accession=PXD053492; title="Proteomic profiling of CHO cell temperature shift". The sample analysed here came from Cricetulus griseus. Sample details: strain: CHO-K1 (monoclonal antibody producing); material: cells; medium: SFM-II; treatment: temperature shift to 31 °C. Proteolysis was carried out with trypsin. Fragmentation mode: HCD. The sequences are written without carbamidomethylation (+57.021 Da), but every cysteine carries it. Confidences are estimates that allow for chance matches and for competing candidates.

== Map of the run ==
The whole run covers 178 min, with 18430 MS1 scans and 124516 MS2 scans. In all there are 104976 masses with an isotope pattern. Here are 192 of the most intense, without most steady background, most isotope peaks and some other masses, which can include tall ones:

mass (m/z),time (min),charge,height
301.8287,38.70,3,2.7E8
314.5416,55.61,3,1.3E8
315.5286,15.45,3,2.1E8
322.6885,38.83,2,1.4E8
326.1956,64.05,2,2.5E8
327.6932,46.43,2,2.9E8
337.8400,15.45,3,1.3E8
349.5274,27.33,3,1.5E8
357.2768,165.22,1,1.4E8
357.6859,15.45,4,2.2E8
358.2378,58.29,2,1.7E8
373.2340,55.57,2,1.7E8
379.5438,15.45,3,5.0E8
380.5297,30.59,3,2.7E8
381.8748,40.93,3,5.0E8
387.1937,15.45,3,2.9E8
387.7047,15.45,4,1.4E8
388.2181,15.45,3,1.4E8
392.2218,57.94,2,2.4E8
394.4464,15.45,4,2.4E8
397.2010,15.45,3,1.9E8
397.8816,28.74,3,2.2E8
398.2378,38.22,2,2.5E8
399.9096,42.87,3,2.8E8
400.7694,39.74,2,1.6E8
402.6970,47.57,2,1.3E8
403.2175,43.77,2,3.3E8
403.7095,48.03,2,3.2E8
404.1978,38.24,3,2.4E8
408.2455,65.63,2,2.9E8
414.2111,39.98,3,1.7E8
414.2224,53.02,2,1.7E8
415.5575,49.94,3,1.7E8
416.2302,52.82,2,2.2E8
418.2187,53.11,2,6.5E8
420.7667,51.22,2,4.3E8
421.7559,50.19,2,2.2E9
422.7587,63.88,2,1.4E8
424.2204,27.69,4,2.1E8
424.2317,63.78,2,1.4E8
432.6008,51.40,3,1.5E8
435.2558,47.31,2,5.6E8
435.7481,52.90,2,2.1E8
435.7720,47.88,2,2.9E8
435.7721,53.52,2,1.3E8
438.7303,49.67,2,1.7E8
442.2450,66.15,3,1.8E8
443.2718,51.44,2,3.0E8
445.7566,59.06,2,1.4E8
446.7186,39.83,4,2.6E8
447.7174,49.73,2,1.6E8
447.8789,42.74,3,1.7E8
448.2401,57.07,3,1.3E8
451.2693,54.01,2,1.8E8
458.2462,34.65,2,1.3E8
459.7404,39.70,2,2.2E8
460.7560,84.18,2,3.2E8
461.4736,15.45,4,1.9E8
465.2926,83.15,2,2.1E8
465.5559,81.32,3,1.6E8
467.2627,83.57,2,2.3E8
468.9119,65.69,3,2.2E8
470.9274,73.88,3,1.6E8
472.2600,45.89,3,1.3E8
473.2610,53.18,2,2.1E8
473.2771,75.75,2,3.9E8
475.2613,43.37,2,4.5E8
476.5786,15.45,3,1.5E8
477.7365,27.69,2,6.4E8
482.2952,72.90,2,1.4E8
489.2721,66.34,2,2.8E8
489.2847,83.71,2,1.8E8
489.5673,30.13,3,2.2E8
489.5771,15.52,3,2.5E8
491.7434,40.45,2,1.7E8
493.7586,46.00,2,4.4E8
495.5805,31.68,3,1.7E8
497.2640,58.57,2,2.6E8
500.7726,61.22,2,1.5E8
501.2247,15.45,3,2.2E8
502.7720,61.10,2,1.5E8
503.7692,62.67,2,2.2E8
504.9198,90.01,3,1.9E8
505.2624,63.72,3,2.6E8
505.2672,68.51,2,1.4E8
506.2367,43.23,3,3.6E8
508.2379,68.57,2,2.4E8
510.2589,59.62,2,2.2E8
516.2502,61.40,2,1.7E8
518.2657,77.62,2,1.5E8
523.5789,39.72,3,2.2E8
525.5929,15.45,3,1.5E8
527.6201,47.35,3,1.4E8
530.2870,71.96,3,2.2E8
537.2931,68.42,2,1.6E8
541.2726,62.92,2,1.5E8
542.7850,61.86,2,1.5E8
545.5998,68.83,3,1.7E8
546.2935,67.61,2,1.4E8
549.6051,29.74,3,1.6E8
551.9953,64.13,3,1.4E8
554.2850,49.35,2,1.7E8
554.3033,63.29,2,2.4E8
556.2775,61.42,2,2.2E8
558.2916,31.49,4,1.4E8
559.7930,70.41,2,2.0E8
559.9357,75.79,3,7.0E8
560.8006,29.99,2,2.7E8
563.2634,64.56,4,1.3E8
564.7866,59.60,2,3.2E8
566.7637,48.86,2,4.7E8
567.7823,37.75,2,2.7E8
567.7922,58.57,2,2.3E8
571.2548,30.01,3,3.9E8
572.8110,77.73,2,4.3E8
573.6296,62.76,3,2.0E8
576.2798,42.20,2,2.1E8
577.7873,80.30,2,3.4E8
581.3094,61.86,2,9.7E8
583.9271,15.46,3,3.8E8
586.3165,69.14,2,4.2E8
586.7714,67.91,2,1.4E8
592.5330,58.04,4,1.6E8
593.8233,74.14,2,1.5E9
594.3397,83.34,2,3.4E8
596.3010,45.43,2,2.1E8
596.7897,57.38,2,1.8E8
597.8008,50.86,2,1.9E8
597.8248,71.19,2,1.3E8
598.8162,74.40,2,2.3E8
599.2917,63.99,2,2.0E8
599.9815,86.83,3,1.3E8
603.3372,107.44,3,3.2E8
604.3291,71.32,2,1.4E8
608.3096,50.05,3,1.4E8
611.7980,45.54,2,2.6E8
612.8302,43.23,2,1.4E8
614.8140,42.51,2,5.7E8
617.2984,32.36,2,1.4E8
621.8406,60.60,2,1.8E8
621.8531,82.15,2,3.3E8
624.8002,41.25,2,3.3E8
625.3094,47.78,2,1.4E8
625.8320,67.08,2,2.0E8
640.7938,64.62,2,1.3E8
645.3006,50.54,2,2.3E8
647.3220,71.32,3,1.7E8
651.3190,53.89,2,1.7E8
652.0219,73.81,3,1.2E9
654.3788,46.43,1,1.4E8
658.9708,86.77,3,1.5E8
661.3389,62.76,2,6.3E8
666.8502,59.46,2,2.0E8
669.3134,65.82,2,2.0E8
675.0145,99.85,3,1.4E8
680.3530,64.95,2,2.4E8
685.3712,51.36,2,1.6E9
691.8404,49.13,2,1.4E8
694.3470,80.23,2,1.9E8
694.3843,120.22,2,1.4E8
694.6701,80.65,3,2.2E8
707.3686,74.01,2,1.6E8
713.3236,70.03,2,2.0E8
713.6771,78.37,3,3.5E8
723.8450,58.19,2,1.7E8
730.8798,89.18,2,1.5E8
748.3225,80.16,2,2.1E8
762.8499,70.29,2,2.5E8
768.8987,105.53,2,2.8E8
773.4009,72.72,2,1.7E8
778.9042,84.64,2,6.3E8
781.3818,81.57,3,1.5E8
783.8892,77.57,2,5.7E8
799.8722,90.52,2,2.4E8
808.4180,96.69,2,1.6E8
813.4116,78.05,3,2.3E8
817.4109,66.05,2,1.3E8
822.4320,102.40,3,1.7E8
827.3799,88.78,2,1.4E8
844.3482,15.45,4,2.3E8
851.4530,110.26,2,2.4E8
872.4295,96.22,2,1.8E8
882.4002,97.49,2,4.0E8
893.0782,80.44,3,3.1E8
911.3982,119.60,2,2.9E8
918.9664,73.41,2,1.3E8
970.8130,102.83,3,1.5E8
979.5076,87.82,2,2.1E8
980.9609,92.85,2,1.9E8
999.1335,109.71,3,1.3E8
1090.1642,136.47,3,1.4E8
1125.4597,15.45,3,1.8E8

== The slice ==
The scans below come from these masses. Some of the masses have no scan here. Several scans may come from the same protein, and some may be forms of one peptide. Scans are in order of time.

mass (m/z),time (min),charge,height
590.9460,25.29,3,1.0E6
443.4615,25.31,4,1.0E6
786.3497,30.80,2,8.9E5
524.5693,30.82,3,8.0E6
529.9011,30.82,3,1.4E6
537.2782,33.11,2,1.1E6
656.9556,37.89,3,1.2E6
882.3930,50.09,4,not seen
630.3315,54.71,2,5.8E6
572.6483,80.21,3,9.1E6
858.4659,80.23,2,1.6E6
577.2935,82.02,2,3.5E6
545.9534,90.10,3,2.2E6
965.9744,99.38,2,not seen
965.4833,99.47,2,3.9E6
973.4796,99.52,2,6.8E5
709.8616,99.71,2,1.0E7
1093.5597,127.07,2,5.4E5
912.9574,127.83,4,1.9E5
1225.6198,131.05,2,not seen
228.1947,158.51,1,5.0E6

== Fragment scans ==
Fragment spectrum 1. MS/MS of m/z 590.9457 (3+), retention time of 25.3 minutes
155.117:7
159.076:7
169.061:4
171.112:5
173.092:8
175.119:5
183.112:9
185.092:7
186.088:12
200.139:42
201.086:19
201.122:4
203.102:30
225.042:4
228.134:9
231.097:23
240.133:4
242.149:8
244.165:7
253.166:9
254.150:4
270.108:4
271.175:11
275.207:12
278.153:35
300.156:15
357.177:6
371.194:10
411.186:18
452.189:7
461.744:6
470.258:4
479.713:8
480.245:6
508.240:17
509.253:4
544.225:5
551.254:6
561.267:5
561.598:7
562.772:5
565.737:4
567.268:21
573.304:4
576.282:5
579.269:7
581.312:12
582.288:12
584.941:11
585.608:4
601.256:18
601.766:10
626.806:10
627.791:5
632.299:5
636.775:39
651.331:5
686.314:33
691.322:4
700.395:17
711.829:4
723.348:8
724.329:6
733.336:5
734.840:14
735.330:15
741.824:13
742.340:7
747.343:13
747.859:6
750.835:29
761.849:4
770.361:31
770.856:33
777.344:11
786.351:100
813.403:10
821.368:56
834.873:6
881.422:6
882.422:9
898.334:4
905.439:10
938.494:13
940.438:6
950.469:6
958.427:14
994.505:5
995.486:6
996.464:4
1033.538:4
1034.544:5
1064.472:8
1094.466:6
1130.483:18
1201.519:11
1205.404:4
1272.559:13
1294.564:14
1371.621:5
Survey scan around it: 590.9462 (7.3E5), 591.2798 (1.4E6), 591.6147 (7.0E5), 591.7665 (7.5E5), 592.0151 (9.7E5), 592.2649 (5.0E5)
Rank 1: AKAEVAAGDHPTDTEMK
Confidence in the match: very strong
Interpreted peaks: y2 at 278.153, y4 at 508.240, y6 at 724.329, y7 at 821.368, y7^2 at 411.186, y8 at 958.427, y8^2 at 479.713, y10 at 1130.483, y10^2 at 565.737, y11 at 1201.519, y11^2 at 601.256, y12 at 1272.559, y12^2 at 636.775, y13 at 1371.621, y13^2 at 686.314, y14^2 at 750.835, y15^2 at 786.351, y16^3 at 567.268, b2 at 200.139, b3 at 271.175, b9 at 813.403, b10 at 950.469, b13^2 at 632.299, b15^2 at 747.343, y14-H2O^2 at 741.824, y15-H2O^2 at 777.344, b2-NH3 at 183.112, b3-H2O at 253.166, b3-NH3 at 254.150, prec-H2O^3 at 584.941, internal VA at 171.112, internal AE-CO at 173.092, internal AE at 201.086, internal TE-CO at 203.102, internal TE at 231.097, internal VAA at 242.149, internal AEV at 300.156, internal AEVA at 371.194, internal PTDTE at 544.225

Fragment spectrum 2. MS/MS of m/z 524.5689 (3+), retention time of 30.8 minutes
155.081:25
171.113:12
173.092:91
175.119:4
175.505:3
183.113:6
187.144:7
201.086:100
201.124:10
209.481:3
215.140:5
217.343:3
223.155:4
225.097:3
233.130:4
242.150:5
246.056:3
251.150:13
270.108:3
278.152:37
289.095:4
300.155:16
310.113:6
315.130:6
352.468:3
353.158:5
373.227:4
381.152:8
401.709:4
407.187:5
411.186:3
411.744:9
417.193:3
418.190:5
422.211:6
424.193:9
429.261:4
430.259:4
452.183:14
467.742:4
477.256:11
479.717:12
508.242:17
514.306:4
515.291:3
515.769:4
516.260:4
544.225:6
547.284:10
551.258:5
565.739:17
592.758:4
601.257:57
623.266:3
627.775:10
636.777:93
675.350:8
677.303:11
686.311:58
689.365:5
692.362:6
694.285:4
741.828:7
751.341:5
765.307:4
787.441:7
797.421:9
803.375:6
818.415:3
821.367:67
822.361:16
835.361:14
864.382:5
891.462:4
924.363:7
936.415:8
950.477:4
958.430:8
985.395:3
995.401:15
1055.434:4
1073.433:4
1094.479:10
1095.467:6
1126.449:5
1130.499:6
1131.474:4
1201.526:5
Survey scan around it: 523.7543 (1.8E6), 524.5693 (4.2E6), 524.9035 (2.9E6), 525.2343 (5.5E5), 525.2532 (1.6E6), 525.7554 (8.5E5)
Against scan 1, this peptide measures about 199.13 Da lighter. The peaks in common include that scan's y7^2, y8, y8^2, y10^2, y11, y11^2, y12^2 and y13^2. Shifted by that mass: scan 1's b10 to 751.341 (b8 here).
Rank 1: AEVAAGDHPTDTEMK
Confidence in the match: very strong
Interpreted peaks: y2 at 278.152, y4 at 508.242, y5 at 623.266, y7 at 821.367, y7^2 at 411.186, y8 at 958.430, y8^2 at 479.717, y10^2 at 565.739, y11 at 1201.526, y11^2 at 601.257, y12^2 at 636.777, y13^2 at 686.311, b2 at 201.086, b3 at 300.155, b8 at 751.341, y9-H2O at 1055.434, y11-NH3^2 at 592.758, y12-H2O^2 at 627.775, y13-H2O^2 at 677.303, y14-H2O^2 at 741.828, a2 at 173.092, internal VA at 171.113, internal VAA at 242.150, internal GDH at 310.113, internal AAGD at 315.130, internal AGDH at 381.152, internal PTDTE at 544.225

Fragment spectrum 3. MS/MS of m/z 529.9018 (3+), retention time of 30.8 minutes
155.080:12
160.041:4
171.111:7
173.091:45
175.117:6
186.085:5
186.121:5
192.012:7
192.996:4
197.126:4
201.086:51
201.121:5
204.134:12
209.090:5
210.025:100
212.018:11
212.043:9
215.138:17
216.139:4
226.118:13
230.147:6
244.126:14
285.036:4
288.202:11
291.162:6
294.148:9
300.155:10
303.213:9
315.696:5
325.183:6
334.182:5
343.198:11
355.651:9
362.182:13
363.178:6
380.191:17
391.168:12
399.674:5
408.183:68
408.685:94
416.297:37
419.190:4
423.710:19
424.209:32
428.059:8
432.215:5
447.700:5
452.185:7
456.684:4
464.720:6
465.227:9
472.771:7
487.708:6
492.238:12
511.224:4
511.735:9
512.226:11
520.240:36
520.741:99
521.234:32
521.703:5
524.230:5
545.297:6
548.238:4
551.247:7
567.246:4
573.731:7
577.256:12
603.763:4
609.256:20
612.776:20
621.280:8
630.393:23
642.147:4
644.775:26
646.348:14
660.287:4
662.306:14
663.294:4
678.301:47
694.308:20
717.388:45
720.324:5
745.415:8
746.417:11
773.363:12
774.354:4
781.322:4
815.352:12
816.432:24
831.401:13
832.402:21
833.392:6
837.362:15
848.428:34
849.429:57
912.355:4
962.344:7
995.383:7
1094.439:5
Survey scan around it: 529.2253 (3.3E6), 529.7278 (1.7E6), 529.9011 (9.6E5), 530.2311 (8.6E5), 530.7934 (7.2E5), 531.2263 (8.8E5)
Relative to scan 2, the neutral mass is about 16.00 Da heavier. The peaks in common include that scan's b2 and b3. Shifted by that mass, divided by the ion's charge: that scan's y2 to 294.148, y4 to 524.230, y7 to 837.362, y7^2 to 419.190, y8^2 to 487.708.
Rank 1: AEVAAGDHPTDTEM(+15.99)K
Confidence in the match: strong
Interpreted peaks: y2 at 294.148, y4 at 524.230, y7 at 837.362, y7^2 at 419.190, y8^2 at 487.708, y10^2 at 573.731, y11^2 at 609.256, y12^2 at 644.775, y13^2 at 694.308, b2 at 201.086, b3 at 300.155, y2-CH4SO at 230.147, y7-CH4SO at 773.363, y11-CH4SO^2 at 577.256, y12-CH4SO^2 at 612.776, y13-CH4SO^2 at 662.306, a2 at 173.091
Apparently also in the isolation window: DKVATLAEGR (2+), giving y1 at 175.117, b2 at 244.126, b3 at 343.198, y4 at 432.215, y6 at 646.348, y7 at 717.388

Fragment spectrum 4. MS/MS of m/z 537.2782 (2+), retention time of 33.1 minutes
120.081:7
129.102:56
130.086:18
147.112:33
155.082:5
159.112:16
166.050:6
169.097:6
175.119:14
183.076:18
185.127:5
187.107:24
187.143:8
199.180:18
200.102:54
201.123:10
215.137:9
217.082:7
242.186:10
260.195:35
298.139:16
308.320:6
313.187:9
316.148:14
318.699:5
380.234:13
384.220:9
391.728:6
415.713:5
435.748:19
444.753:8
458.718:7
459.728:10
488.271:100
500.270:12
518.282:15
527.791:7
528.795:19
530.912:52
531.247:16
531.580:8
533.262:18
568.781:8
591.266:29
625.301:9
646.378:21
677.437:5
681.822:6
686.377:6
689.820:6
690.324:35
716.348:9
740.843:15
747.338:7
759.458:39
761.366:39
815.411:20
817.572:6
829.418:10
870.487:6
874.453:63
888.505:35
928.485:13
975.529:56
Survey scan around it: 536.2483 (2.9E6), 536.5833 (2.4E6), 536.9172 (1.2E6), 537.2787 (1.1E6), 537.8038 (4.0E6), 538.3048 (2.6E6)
Rank 1: AQLAVCQQR
Confidence in the match: very strong
Interpreted peaks: y1 at 175.119, y4 at 591.266, y5 at 690.324, y6 at 761.366, y7 at 874.453, b2 at 200.102, b3 at 313.187, b4 at 384.220, b2-NH3 at 183.076, b6-H2O at 625.301
Apparently also in the isolation window: VSELKEELK (2+), giving y1 at 147.112, b2 at 187.107, y2 at 260.195, b3 at 316.148, y4 at 518.282, y5 at 646.378, y6 at 759.458, b7 at 815.411, y7 at 888.505, y8 at 975.529

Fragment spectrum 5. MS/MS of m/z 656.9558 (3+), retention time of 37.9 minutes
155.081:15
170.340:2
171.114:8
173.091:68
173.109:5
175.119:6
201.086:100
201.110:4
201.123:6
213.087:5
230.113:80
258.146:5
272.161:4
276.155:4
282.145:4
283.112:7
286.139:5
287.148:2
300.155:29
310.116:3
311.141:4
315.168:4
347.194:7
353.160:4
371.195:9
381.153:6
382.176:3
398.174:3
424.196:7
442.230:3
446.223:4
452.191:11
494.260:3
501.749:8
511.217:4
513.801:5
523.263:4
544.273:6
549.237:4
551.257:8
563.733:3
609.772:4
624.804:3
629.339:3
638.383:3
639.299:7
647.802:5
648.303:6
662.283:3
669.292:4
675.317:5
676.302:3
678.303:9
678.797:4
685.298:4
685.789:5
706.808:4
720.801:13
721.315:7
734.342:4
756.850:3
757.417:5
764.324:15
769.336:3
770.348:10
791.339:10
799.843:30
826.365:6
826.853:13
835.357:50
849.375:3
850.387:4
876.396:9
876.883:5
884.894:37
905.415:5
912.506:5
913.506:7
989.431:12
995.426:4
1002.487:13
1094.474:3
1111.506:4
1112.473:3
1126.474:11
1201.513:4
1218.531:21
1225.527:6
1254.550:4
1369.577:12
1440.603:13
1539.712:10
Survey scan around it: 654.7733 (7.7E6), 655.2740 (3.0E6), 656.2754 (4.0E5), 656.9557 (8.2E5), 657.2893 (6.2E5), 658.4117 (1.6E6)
Compared with scan 2, the neutral mass is about 397.16 Da heavier. Shared peaks include that scan's b2 and b3. Shifted by that mass, divided by the ion's charge: that scan's y2 to 675.317 (y6 here), y4 to 905.415 (y8 here), y7 to 1218.531 (y11 here), y7^2 to 609.772 (y11^2 here), y8^2 to 678.303 (y12^2 here).
Rank 1: AEVAAGDHPTDTEMKGEPN
Confidence in the match: very strong
Interpreted peaks: y2 at 230.113, y5 at 544.273, y6 at 675.317, y8 at 905.415, y11 at 1218.531, y11^2 at 609.772, y12^2 at 678.303, y14^2 at 764.324, y15^2 at 799.843, y16^2 at 835.357, y17^2 at 884.894, b2 at 201.086, b3 at 300.155, b4 at 371.195, b5 at 442.230, y2-NH3 at 213.087, y4-H2O at 398.174, y11-NH3 at 1201.513, y12-H2O^2 at 669.292, y15-NH3^2 at 791.339, y16-H2O^2 at 826.365, y16-NH3^2 at 826.853, y17-NH3^2 at 876.396, b3-H2O at 282.145, a2 at 173.091, a3 at 272.161, internal VA at 171.114, internal GDH at 310.116, internal KGE at 315.168, internal AGDH at 381.153

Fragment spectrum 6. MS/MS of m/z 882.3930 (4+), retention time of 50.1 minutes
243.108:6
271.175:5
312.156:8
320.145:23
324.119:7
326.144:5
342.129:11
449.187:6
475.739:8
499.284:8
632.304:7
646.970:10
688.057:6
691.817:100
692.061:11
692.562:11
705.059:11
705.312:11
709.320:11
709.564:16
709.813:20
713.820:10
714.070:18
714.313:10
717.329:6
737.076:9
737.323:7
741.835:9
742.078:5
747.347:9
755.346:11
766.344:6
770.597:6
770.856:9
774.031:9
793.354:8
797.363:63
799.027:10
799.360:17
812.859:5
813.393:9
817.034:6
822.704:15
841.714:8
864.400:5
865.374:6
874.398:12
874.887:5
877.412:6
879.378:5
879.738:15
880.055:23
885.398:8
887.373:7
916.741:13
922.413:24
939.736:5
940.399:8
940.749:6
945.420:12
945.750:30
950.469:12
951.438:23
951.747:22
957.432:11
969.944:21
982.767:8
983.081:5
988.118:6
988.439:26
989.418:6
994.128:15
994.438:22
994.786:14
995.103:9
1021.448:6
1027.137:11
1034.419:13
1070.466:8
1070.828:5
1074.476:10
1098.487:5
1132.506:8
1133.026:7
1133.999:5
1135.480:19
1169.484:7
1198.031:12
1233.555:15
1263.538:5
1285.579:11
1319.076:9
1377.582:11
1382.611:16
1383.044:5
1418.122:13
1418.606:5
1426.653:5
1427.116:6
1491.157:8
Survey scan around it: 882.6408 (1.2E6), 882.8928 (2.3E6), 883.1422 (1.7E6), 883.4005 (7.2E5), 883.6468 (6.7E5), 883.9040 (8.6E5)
Rank 1: AKAEVAAGDHPTDTEMKGEPNNM(+15.99)AGN(-17.03)QSQVETEA
Confidence in the match: very weak
Runners-up: AKAEVAAGDHPTDTEMKGEPNN(-17.03)M(+15.99)AGNQSQVETEA (very weak); AKAEVAAGDHPTDTEMKGEPN(-17.03)NM(+15.99)AGNQSQVETEA (very weak); AKAEVAAGDHPTDTEMKGEPNNM(+15.99)AGNQ(-17.03)SQVETEA (very weak)
Interpreted peaks for the leading candidate: y3 at 320.145, y4 at 449.187, y9 at 988.439, y12 at 1263.538, y13 at 1377.582, b3 at 271.175, b5 at 499.284, b10 at 950.469, b10^2 at 475.739, b13^2 at 632.304, b15^2 at 747.347, b16^2 at 812.859, b19^2 at 969.944, b19^3 at 646.970, b21^3 at 717.329, b22^2 at 1132.506, b22^3 at 755.346, b26^3 at 879.378, b27^2 at 1382.611, y11-H2O at 1098.487

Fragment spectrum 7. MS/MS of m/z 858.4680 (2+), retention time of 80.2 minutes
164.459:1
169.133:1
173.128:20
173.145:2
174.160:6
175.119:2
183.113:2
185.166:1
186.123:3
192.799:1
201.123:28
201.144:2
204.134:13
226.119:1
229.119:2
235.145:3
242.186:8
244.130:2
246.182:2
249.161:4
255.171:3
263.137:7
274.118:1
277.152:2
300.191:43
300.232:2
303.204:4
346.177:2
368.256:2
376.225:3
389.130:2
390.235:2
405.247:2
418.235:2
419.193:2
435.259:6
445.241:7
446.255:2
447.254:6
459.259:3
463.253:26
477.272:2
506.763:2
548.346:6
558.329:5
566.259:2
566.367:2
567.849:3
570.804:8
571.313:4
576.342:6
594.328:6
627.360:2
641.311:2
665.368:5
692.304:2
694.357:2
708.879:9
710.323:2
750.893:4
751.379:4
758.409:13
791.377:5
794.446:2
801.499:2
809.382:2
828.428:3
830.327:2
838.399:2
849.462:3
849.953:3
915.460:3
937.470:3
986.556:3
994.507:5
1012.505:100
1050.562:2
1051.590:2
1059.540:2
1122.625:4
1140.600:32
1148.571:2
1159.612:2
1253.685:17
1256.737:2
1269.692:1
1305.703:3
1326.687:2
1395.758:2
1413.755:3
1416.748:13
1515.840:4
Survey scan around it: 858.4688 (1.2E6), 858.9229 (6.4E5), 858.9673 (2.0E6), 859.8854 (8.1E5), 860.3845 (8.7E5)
Rank 1: SIVYLKPSYAFGSVGK
Confidence in the match: very strong
Interpreted peaks: y2 at 204.134, y3 at 303.204, y4 at 390.235, y5 at 447.254, y6 at 594.328, y7 at 665.368, y8 at 828.428, y9 at 915.460, y10 at 1012.505, y10^2 at 506.763, y11 at 1140.600, y11^2 at 570.804, y12 at 1253.685, y12^2 at 627.360, y13 at 1416.748, y13^2 at 708.879, y14 at 1515.840, y14^2 at 758.409, b2 at 201.123, b3 at 300.191, b4 at 463.253, b5 at 576.342, b7 at 801.499, b9 at 1051.590, b10 at 1122.625, b11 at 1269.692, b12 at 1326.687, b13 at 1413.755, y2-H2O at 186.123, y10-H2O at 994.507, b2-H2O at 183.113, b4-H2O at 445.241, b5-H2O at 558.329, b13-H2O at 1395.758, a2 at 173.128, a4 at 435.259, a5 at 548.346, prec-H2O^2 at 849.462, prec-NH3^2 at 849.953, internal GSV-H2O at 226.119, internal LK at 242.186, internal GSV at 244.130, internal IVY at 376.225, internal PSYA at 419.193, internal PSYAF at 566.259

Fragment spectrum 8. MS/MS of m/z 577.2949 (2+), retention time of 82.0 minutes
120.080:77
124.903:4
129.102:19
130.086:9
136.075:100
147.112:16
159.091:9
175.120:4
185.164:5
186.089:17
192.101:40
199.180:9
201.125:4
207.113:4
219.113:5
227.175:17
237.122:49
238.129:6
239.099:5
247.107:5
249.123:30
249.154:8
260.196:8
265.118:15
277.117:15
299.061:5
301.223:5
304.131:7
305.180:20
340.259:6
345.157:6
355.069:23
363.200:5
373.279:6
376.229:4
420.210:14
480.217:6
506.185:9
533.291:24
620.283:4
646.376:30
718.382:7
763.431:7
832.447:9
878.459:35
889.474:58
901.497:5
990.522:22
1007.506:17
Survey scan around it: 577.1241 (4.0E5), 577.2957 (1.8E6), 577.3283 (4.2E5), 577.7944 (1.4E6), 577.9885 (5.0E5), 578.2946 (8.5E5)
Rank 1: YTGWLLDGTK
Confidence in the match: very strong
Interpreted peaks: y1 at 147.112, y3 at 305.180, y4 at 420.210, y5 at 533.291, y6 at 646.376, y7 at 832.447, y8 at 889.474, y9 at 990.522, b2 at 265.118, y1-H2O at 129.102, y1-NH3 at 130.086, b2-H2O at 247.107, b3-H2O at 304.131, a2 at 237.122, internal LL-CO at 199.180, internal LL at 227.175, internal TGW at 345.157, imm(Y) at 136.075, imm(W) at 159.091

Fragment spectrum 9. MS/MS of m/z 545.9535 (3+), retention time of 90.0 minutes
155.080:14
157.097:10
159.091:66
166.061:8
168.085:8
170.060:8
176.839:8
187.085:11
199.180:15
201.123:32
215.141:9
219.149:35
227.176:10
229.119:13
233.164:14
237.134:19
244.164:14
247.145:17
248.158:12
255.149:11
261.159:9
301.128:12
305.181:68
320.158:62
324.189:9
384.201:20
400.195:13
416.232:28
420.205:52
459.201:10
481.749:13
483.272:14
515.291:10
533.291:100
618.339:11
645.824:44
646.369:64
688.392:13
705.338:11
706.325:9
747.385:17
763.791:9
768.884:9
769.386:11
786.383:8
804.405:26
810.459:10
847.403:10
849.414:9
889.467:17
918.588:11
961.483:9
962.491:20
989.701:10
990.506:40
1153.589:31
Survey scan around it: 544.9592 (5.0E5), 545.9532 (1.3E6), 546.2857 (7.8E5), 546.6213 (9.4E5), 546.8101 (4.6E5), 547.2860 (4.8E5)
Relative to scan 8, this peptide measures about 482.26 Da heavier. Shared peaks include that scan's y3, y4, y5, y6, y8 and y9. Shifted by that mass: scan 8's b2 to 747.385 (b6 here).
Rank 1: VFVHYTGWLLDGTK
Confidence in the match: very strong
Interpreted peaks: y2 at 248.158, y3 at 305.181, y4 at 420.205, y5 at 533.291, y6 at 646.369, y8 at 889.467, y9 at 990.506, y10 at 1153.589, y11^2 at 645.824, y13^2 at 768.884, b2 at 247.145, b4 at 483.272, b6 at 747.385, b7 at 804.405, y5-H2O at 515.291, b7-H2O at 786.383, a2 at 219.149, internal LL-CO at 199.180, internal LD-CO at 201.123, internal LL at 227.176, internal LD at 229.119, internal VH at 237.134, internal HY at 301.128, internal FVH at 384.201, internal VHY at 400.195, imm(W) at 159.091, y13^2 iso1 at 769.386

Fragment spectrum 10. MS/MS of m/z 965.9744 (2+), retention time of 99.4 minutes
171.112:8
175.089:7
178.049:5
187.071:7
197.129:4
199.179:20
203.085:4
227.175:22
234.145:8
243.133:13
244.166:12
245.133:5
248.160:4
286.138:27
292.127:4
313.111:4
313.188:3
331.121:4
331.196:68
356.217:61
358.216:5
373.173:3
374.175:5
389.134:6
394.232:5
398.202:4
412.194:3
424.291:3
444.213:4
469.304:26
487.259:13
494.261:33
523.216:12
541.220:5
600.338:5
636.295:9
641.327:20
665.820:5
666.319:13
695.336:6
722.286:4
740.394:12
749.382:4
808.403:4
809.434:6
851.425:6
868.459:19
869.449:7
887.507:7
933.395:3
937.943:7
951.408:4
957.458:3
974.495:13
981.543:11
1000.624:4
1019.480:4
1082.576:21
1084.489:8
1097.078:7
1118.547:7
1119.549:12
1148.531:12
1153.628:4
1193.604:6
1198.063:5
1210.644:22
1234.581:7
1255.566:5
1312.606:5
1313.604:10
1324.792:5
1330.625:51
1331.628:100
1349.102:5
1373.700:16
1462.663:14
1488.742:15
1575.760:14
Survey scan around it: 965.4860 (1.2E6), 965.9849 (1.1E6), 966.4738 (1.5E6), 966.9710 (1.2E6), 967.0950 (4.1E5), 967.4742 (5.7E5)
Rank 1: no peptide assigned

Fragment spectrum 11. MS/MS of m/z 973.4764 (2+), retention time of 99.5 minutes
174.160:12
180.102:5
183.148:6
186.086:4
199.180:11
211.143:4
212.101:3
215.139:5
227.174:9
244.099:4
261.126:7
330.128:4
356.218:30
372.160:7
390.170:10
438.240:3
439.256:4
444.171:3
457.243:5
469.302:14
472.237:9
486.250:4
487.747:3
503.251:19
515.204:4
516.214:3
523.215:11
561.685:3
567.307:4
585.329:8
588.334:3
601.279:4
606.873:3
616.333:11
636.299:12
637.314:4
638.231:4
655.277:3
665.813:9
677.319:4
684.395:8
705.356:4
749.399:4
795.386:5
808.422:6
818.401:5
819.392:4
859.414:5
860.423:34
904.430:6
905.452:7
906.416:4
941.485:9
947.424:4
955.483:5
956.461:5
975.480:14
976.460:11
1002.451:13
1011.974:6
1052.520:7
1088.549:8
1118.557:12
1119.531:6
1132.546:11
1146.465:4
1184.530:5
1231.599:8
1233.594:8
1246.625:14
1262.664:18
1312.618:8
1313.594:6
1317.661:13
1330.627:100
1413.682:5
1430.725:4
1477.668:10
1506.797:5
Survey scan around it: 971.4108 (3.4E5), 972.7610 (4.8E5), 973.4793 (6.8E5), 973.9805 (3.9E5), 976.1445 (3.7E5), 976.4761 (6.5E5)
Rank 1: IIELM(+15.99)PDGSPQIICDTK
Confidence in the match: very strong
Interpreted peaks: y4 at 523.215, y5 at 636.299, y6 at 749.399, y8^2 at 487.747, y10 at 1118.557, y11 at 1233.594, y12 at 1330.627, y12^2 at 665.813, y13 at 1477.668, b2 at 227.174, b3 at 356.218, b4 at 469.302, b5 at 616.333, y7-NH3 at 860.423, y12-H2O at 1312.618, y12-NH3 at 1313.594, a2 at 199.180, prec-CH4SO^2 at 941.485, internal LM(+15.99) at 261.126, internal ELM(+15.99)-H2O at 372.160, internal ELM(+15.99) at 390.170, internal IELM(+15.99) at 503.251

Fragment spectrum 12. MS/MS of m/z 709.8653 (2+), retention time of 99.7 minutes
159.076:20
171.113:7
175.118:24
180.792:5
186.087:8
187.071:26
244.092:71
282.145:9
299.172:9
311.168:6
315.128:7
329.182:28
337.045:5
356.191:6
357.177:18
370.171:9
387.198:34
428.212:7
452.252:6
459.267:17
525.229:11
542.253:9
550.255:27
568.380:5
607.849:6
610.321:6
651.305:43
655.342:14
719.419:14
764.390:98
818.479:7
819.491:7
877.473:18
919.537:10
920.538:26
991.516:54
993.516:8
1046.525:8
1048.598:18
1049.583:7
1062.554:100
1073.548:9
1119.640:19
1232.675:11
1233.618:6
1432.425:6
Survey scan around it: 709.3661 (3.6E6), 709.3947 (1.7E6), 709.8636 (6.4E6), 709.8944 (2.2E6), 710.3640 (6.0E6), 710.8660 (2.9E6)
Rank 1: DAGIANILTYPDR
Confidence in the match: very strong
Interpreted peaks: y1 at 175.118, y3 at 387.198, y4 at 550.255, y5 at 651.305, y6 at 764.390, y7 at 877.473, y8 at 991.516, y9 at 1062.554, b2 at 187.071, b3 at 244.092, b4 at 357.177, b5 at 428.212, b6 at 542.253, b7 at 655.342, y3-NH3 at 370.171, b6-NH3 at 525.229, a2 at 159.076, a4 at 329.182, internal GI at 171.113, internal AN at 186.087, internal IAN at 299.172, internal GIAN at 356.191
Apparently also in the isolation window: EGIAQTVFLGLNR (2+), giving y4 at 459.267, y6 at 719.419, y7 at 818.479, y8 at 919.537

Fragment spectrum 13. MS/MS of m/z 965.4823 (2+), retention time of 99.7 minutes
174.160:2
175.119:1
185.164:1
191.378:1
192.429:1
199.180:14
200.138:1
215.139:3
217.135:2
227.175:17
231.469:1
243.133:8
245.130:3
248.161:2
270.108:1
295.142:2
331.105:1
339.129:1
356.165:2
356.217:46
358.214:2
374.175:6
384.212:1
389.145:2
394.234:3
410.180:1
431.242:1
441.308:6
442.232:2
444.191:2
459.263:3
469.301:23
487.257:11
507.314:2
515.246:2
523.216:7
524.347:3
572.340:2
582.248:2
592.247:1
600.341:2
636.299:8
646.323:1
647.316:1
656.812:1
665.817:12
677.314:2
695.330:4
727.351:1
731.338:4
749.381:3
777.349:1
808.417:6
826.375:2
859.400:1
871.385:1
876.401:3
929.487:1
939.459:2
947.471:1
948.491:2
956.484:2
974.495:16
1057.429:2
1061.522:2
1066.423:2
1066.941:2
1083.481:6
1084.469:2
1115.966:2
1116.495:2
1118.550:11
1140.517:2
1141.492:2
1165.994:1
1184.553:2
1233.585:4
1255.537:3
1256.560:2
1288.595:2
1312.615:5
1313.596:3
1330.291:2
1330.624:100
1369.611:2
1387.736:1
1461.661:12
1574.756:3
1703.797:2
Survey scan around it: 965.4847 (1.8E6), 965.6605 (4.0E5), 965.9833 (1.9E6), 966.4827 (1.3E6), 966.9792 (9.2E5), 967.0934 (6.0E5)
Relative to scan 11, this peptide measures about 15.99 Da lighter. Recurring here: that scan's b3, b4, y4, y5, y10, y11, y12 and y12^2. Shifted by that mass: that scan's b5 to 600.341, y13 to 1461.661.
Rank 1: IIELMPDGSPQIICDTK
Confidence in the match: very strong
Interpreted peaks: y2 at 248.161, y4 at 523.216, y5 at 636.299, y6 at 749.381, y8 at 974.495, y9 at 1061.522, y10 at 1118.550, y11 at 1233.585, y12 at 1330.624, y12^2 at 665.817, y13 at 1461.661, y13^2 at 731.338, y14 at 1574.756, y15 at 1703.797, b2 at 227.175, b3 at 356.217, b4 at 469.301, b5 at 600.341, b9 at 956.484, y12-H2O at 1312.615, y12-NH3 at 1313.596, y12-H2O^2 at 656.812, a2 at 199.180, a4 at 441.308, internal IE-CO at 215.139, internal LM-CO at 217.135, internal IE at 243.133, internal LM at 245.130, internal PDG at 270.108, internal ELM-H2O at 356.165, internal ELM at 374.175, internal ICD at 389.145, internal IELM at 487.257, internal PDGSPQ at 582.248

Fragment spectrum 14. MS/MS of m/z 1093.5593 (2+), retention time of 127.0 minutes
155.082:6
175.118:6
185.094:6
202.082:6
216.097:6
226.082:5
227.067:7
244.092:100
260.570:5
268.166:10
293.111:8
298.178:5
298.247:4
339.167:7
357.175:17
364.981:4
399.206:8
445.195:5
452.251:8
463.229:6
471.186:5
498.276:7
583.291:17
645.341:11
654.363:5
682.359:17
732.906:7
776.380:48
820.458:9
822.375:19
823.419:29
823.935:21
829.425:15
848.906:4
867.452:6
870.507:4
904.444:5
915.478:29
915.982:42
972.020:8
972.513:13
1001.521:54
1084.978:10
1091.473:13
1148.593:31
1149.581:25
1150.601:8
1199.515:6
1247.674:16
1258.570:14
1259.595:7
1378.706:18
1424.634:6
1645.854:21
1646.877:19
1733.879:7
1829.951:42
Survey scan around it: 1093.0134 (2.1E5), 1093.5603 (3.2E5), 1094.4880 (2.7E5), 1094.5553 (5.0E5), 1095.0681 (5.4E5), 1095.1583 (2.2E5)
Rank 1: DQIPSPGLMVFPKPPSALEY
Confidence in the match: strong
Interpreted peaks: y7 at 776.380, y9 at 1001.521, y10 at 1148.593, y11 at 1247.674, y12 at 1378.706, y15 at 1645.854, y17 at 1829.951, y17^2 at 915.478, y18^2 at 972.020, b2 at 244.092, b3 at 357.175, y2-H2O at 293.111, b2-H2O at 226.082, b2-NH3 at 227.067, b3-H2O at 339.167, a2 at 216.097, internal PG at 155.082, internal PS at 185.094, internal PGL at 268.166, internal IPS at 298.178, internal PGLM at 399.206, internal PSPGL at 452.251, internal PGLMV at 498.276, internal PSPGLM at 583.291, internal PGLMVF at 645.341, y17^2 iso1 at 915.982, y18^2 iso1 at 972.513

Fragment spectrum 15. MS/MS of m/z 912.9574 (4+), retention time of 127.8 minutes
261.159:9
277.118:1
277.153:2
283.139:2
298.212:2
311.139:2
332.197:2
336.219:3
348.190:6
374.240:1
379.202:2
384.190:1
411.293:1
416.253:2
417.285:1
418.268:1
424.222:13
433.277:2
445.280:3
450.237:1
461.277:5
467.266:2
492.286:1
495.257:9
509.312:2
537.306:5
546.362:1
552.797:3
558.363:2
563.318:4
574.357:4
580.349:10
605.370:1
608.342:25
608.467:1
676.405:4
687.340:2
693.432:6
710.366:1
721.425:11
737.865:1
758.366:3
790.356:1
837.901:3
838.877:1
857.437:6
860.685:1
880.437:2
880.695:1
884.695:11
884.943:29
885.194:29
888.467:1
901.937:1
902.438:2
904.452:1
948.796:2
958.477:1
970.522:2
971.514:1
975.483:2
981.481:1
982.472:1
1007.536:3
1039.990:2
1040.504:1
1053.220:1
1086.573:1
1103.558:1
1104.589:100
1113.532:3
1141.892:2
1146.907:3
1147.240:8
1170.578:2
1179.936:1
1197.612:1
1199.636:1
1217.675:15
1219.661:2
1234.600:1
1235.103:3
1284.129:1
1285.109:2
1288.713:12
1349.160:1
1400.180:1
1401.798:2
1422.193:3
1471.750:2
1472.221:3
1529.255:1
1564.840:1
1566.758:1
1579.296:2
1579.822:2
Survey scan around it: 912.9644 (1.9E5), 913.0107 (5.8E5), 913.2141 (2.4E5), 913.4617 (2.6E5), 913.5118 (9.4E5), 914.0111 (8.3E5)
Rank 1: IPPNATLVFEVELFEFKGEDLTEDEDGGIIRR
Confidence in the match: strong
Interpreted peaks: y6^2 at 336.219, y15^2 at 837.901, y16^2 at 901.937, y17^2 at 975.483, y18^2 at 1039.990, y19^2 at 1113.532, y21^2 at 1234.600, y22^2 at 1284.129, y24^2 at 1422.193, y25^2 at 1471.750, y25^3 at 981.481, y30^3 at 1146.907, y31^4 at 884.695, b18-H2O^2 at 1007.536, y31^4 iso1 at 884.943, y31^4 iso2 at 885.194, y16^2 iso1 at 902.438, y30^3 iso1 at 1147.240, y21^2 iso1 at 1235.103

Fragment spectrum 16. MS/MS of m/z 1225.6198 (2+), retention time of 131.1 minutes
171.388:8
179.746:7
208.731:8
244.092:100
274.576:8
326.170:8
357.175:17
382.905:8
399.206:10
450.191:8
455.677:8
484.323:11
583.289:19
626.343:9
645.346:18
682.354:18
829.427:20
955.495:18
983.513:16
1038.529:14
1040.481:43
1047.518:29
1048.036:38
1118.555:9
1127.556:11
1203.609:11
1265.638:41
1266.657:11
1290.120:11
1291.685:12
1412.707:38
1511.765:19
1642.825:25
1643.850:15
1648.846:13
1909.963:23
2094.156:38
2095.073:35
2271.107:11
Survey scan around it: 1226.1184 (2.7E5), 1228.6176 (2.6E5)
Relative to scan 14, this peptide measures about 264.12 Da heavier. The peaks in common include scan 14's b2 and b3. Shifted by that mass: scan 14's y7 to 1040.481 (y9 here), y9 to 1265.638 (y11 here), y10 to 1412.707 (y12 here), y11 to 1511.765 (y13 here), y12 to 1642.825 (y14 here).
Rank 1: DQIPSPGLMVFPKPPSALEYTY
Confidence in the match: strong
Interpreted peaks: y9 at 1040.481, y11 at 1265.638, y12 at 1412.707, y13 at 1511.765, y14 at 1642.825, y17 at 1909.963, y17^2 at 955.495, y19^2 at 1047.518, b2 at 244.092, b3 at 357.175, b10 at 1038.529, internal PGLM at 399.206, internal PSPGLM at 583.289

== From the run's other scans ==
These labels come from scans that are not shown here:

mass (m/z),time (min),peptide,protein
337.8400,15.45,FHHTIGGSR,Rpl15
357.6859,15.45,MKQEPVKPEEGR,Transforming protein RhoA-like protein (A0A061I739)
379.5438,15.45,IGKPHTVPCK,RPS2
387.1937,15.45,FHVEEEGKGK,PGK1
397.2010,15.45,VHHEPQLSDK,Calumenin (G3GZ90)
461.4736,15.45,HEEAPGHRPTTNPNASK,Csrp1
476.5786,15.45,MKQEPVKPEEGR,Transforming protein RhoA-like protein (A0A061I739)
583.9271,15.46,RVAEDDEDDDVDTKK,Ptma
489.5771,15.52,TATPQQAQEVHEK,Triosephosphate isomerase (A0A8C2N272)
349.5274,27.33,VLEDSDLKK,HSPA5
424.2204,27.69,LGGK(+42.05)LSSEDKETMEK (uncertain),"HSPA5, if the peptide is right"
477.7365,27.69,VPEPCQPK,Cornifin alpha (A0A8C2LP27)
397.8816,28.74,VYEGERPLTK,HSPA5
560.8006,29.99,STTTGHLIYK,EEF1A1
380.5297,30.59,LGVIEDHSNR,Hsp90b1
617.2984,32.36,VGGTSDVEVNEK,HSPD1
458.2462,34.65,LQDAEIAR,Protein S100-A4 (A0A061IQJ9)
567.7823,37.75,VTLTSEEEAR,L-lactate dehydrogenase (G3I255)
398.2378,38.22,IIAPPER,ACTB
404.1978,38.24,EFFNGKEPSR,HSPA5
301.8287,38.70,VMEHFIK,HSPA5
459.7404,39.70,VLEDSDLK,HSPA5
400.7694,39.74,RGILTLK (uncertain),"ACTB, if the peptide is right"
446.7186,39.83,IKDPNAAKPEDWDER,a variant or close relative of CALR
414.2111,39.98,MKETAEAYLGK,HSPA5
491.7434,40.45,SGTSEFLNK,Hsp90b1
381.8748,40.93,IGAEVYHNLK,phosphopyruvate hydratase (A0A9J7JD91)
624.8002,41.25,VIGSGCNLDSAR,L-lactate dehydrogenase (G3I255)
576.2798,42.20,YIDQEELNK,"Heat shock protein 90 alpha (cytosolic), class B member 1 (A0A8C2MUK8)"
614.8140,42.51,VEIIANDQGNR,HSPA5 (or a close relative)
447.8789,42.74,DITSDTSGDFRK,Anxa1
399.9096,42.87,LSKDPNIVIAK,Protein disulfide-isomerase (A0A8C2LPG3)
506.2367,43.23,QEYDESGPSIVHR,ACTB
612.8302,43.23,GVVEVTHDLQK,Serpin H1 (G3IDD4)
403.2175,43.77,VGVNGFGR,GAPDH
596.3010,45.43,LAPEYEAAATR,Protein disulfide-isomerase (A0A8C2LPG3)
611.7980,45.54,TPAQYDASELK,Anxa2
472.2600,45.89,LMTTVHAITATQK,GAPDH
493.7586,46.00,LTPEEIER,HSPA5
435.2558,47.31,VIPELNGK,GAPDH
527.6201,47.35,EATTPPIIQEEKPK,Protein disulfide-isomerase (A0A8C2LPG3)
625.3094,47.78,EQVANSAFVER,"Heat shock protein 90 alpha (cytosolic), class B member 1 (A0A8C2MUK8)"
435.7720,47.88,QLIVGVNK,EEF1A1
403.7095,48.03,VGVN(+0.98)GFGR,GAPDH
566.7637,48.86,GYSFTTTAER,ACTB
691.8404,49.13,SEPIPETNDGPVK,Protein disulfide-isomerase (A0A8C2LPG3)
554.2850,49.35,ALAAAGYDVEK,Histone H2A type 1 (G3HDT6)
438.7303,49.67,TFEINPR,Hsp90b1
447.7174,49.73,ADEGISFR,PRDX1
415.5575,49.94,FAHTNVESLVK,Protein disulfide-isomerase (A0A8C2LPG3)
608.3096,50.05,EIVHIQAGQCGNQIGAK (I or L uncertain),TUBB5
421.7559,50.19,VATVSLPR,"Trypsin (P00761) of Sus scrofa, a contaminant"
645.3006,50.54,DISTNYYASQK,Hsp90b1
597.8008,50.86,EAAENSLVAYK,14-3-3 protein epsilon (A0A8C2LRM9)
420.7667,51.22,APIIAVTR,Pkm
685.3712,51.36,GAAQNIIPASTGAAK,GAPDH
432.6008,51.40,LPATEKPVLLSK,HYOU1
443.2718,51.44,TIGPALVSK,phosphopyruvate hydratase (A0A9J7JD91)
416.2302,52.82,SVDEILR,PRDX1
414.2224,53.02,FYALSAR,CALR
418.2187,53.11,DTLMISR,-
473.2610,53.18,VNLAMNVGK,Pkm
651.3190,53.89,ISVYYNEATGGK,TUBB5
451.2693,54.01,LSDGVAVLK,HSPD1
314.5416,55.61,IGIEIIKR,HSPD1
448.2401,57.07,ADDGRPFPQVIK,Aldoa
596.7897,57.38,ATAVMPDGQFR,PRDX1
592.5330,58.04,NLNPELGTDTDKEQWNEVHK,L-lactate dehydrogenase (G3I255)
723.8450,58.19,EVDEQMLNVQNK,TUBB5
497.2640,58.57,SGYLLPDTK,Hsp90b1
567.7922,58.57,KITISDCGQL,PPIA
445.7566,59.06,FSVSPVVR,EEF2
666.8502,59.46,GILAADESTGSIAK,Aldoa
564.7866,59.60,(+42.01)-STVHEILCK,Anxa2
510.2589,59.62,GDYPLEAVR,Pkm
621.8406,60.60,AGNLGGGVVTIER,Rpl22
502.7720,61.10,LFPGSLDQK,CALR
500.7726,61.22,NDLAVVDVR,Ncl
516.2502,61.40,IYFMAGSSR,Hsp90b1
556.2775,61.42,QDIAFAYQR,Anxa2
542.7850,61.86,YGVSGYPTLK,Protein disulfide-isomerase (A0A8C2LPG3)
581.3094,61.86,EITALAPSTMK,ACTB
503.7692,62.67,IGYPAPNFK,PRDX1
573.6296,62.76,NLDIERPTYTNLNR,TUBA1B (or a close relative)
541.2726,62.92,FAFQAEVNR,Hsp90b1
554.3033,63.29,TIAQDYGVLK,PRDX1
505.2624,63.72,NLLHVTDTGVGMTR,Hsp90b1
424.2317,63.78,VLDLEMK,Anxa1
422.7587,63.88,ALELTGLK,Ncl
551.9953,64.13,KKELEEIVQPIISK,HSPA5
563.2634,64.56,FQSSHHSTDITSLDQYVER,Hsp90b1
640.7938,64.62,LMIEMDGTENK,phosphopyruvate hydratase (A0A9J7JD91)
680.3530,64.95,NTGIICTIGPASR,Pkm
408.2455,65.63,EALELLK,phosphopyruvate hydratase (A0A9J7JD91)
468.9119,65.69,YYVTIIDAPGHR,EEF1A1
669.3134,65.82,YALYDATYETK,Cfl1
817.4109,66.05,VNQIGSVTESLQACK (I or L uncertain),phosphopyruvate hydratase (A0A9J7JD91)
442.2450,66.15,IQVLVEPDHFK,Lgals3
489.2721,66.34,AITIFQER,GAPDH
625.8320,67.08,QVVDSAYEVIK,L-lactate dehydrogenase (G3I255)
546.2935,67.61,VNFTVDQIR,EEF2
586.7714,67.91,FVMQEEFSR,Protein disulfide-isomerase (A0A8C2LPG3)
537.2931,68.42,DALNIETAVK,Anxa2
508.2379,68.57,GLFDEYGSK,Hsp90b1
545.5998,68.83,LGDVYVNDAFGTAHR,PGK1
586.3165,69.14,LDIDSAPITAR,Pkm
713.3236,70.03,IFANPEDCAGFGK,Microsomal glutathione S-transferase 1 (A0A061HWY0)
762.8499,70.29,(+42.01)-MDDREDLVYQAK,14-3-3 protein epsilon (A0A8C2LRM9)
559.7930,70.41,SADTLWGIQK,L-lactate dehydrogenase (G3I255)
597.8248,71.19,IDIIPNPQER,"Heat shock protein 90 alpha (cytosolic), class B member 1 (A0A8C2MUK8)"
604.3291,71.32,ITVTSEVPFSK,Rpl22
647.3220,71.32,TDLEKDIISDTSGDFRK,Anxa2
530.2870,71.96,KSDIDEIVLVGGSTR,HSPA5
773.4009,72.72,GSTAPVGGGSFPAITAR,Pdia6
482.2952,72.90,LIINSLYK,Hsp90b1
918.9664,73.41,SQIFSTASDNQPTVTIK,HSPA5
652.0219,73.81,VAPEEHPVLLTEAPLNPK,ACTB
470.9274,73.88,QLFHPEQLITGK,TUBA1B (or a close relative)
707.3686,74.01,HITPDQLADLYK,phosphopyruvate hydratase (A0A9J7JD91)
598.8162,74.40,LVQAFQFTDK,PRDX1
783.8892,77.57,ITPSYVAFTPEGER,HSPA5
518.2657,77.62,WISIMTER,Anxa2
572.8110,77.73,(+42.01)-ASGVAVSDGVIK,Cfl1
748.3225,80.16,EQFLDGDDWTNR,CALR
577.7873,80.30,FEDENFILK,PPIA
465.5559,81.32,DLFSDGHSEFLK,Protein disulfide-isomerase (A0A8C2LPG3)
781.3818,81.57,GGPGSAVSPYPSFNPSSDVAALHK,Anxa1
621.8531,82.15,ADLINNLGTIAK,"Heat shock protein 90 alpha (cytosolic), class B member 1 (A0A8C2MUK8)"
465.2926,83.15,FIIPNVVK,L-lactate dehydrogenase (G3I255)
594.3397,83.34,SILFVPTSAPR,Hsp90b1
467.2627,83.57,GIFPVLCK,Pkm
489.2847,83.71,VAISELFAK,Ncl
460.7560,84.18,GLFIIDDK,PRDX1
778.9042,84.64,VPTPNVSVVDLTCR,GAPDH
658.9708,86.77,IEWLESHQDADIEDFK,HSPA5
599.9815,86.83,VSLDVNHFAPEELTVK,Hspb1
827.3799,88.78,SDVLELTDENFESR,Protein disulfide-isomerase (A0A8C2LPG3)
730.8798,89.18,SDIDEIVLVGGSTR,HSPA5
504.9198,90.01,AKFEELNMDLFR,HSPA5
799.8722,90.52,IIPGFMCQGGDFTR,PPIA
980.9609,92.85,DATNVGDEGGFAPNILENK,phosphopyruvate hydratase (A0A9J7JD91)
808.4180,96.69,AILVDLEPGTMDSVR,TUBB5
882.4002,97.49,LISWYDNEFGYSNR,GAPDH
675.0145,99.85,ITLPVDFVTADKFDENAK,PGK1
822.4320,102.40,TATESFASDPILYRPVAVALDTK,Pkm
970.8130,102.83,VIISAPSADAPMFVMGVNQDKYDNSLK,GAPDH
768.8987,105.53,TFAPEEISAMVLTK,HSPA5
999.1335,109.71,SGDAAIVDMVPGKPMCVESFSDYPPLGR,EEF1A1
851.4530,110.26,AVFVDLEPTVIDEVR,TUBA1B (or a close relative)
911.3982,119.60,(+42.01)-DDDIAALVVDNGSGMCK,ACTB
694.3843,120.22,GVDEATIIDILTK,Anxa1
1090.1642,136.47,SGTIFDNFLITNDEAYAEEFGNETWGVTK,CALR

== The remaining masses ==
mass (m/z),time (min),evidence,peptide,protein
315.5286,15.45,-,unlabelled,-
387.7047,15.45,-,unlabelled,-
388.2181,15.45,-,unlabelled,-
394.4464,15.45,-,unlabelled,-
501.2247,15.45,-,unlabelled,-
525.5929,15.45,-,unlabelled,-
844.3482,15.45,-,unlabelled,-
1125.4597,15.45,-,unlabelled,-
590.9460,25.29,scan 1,AKAEVAAGDHPTDTEMK,Fkbp4
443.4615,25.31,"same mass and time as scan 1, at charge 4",AKAEVAAGDHPTDTEMK,Fkbp4
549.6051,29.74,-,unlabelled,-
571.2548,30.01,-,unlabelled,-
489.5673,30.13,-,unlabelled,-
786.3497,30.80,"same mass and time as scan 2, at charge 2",AEVAAGDHPTDTEMK,Fkbp4
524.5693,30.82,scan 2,AEVAAGDHPTDTEMK,Fkbp4
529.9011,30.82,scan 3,AEVAAGDHPTDTEM(+15.99)K,Fkbp4
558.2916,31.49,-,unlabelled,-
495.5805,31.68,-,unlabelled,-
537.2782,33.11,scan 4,AQLAVCQQR,Fkbp4
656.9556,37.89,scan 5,AEVAAGDHPTDTEMKGEPN,Fkbp4
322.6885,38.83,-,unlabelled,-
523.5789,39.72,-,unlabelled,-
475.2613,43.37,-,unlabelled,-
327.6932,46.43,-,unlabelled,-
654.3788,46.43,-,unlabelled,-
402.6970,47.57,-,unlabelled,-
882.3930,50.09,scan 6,AKAEVAAGDHPTDTEMKGEPNNM(+15.99)AGN(-17.03)QSQVETEA (only a guess),"Fkbp4, if the peptide is right"
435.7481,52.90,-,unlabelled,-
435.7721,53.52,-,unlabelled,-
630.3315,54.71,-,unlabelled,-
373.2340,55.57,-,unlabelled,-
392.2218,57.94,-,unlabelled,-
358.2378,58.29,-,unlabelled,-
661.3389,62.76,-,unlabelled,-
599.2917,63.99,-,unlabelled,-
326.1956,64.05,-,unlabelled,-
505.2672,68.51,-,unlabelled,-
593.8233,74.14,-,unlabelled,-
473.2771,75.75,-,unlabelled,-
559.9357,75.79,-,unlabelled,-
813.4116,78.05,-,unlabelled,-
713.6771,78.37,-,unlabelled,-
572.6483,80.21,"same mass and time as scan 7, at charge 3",SIVYLKPSYAFGSVGK,Fkbp4
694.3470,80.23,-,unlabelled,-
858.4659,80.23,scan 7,SIVYLKPSYAFGSVGK,Fkbp4
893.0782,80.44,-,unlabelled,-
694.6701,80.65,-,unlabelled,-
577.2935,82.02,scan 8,YTGWLLDGTK,Fkbp4
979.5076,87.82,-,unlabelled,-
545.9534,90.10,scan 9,VFVHYTGWLLDGTK,Fkbp4
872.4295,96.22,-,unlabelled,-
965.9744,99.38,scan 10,unlabelled,-
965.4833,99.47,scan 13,IIELMPDGSPQIICDTK,Atp1b3
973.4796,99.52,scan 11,IIELM(+15.99)PDGSPQIICDTK,Atp1b3
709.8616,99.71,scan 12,DAGIANILTYPDR,Atp1b3
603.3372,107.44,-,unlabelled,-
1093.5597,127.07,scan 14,DQIPSPGLMVFPKPPSALEY,Atp1b3
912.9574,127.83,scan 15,IPPNATLVFEVELFEFKGEDLTEDEDGGIIRR,Fkbp4
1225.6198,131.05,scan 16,DQIPSPGLMVFPKPPSALEYTY,Atp1b3
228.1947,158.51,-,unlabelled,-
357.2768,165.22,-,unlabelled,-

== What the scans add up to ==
- Scans 1, 2, 3, 4, 5, 7, 8, 9 and 15: 8 peptides of peptidylprolyl isomerase (Fkbp4, A0A9J7JZX2). These scans cover residues 53-66, 122-153, 217-232, 391-399 and 425-445 of its 458 residues. Scan 6 may belong here too.
- Scans 11, 12, 13, 14 and 16: 4 peptides of Sodium/potassium-transporting ATPase subunit beta (Atp1b3, A0A8C2M508). These scans cover residues 74-95 and 178-207 of its 279 residues.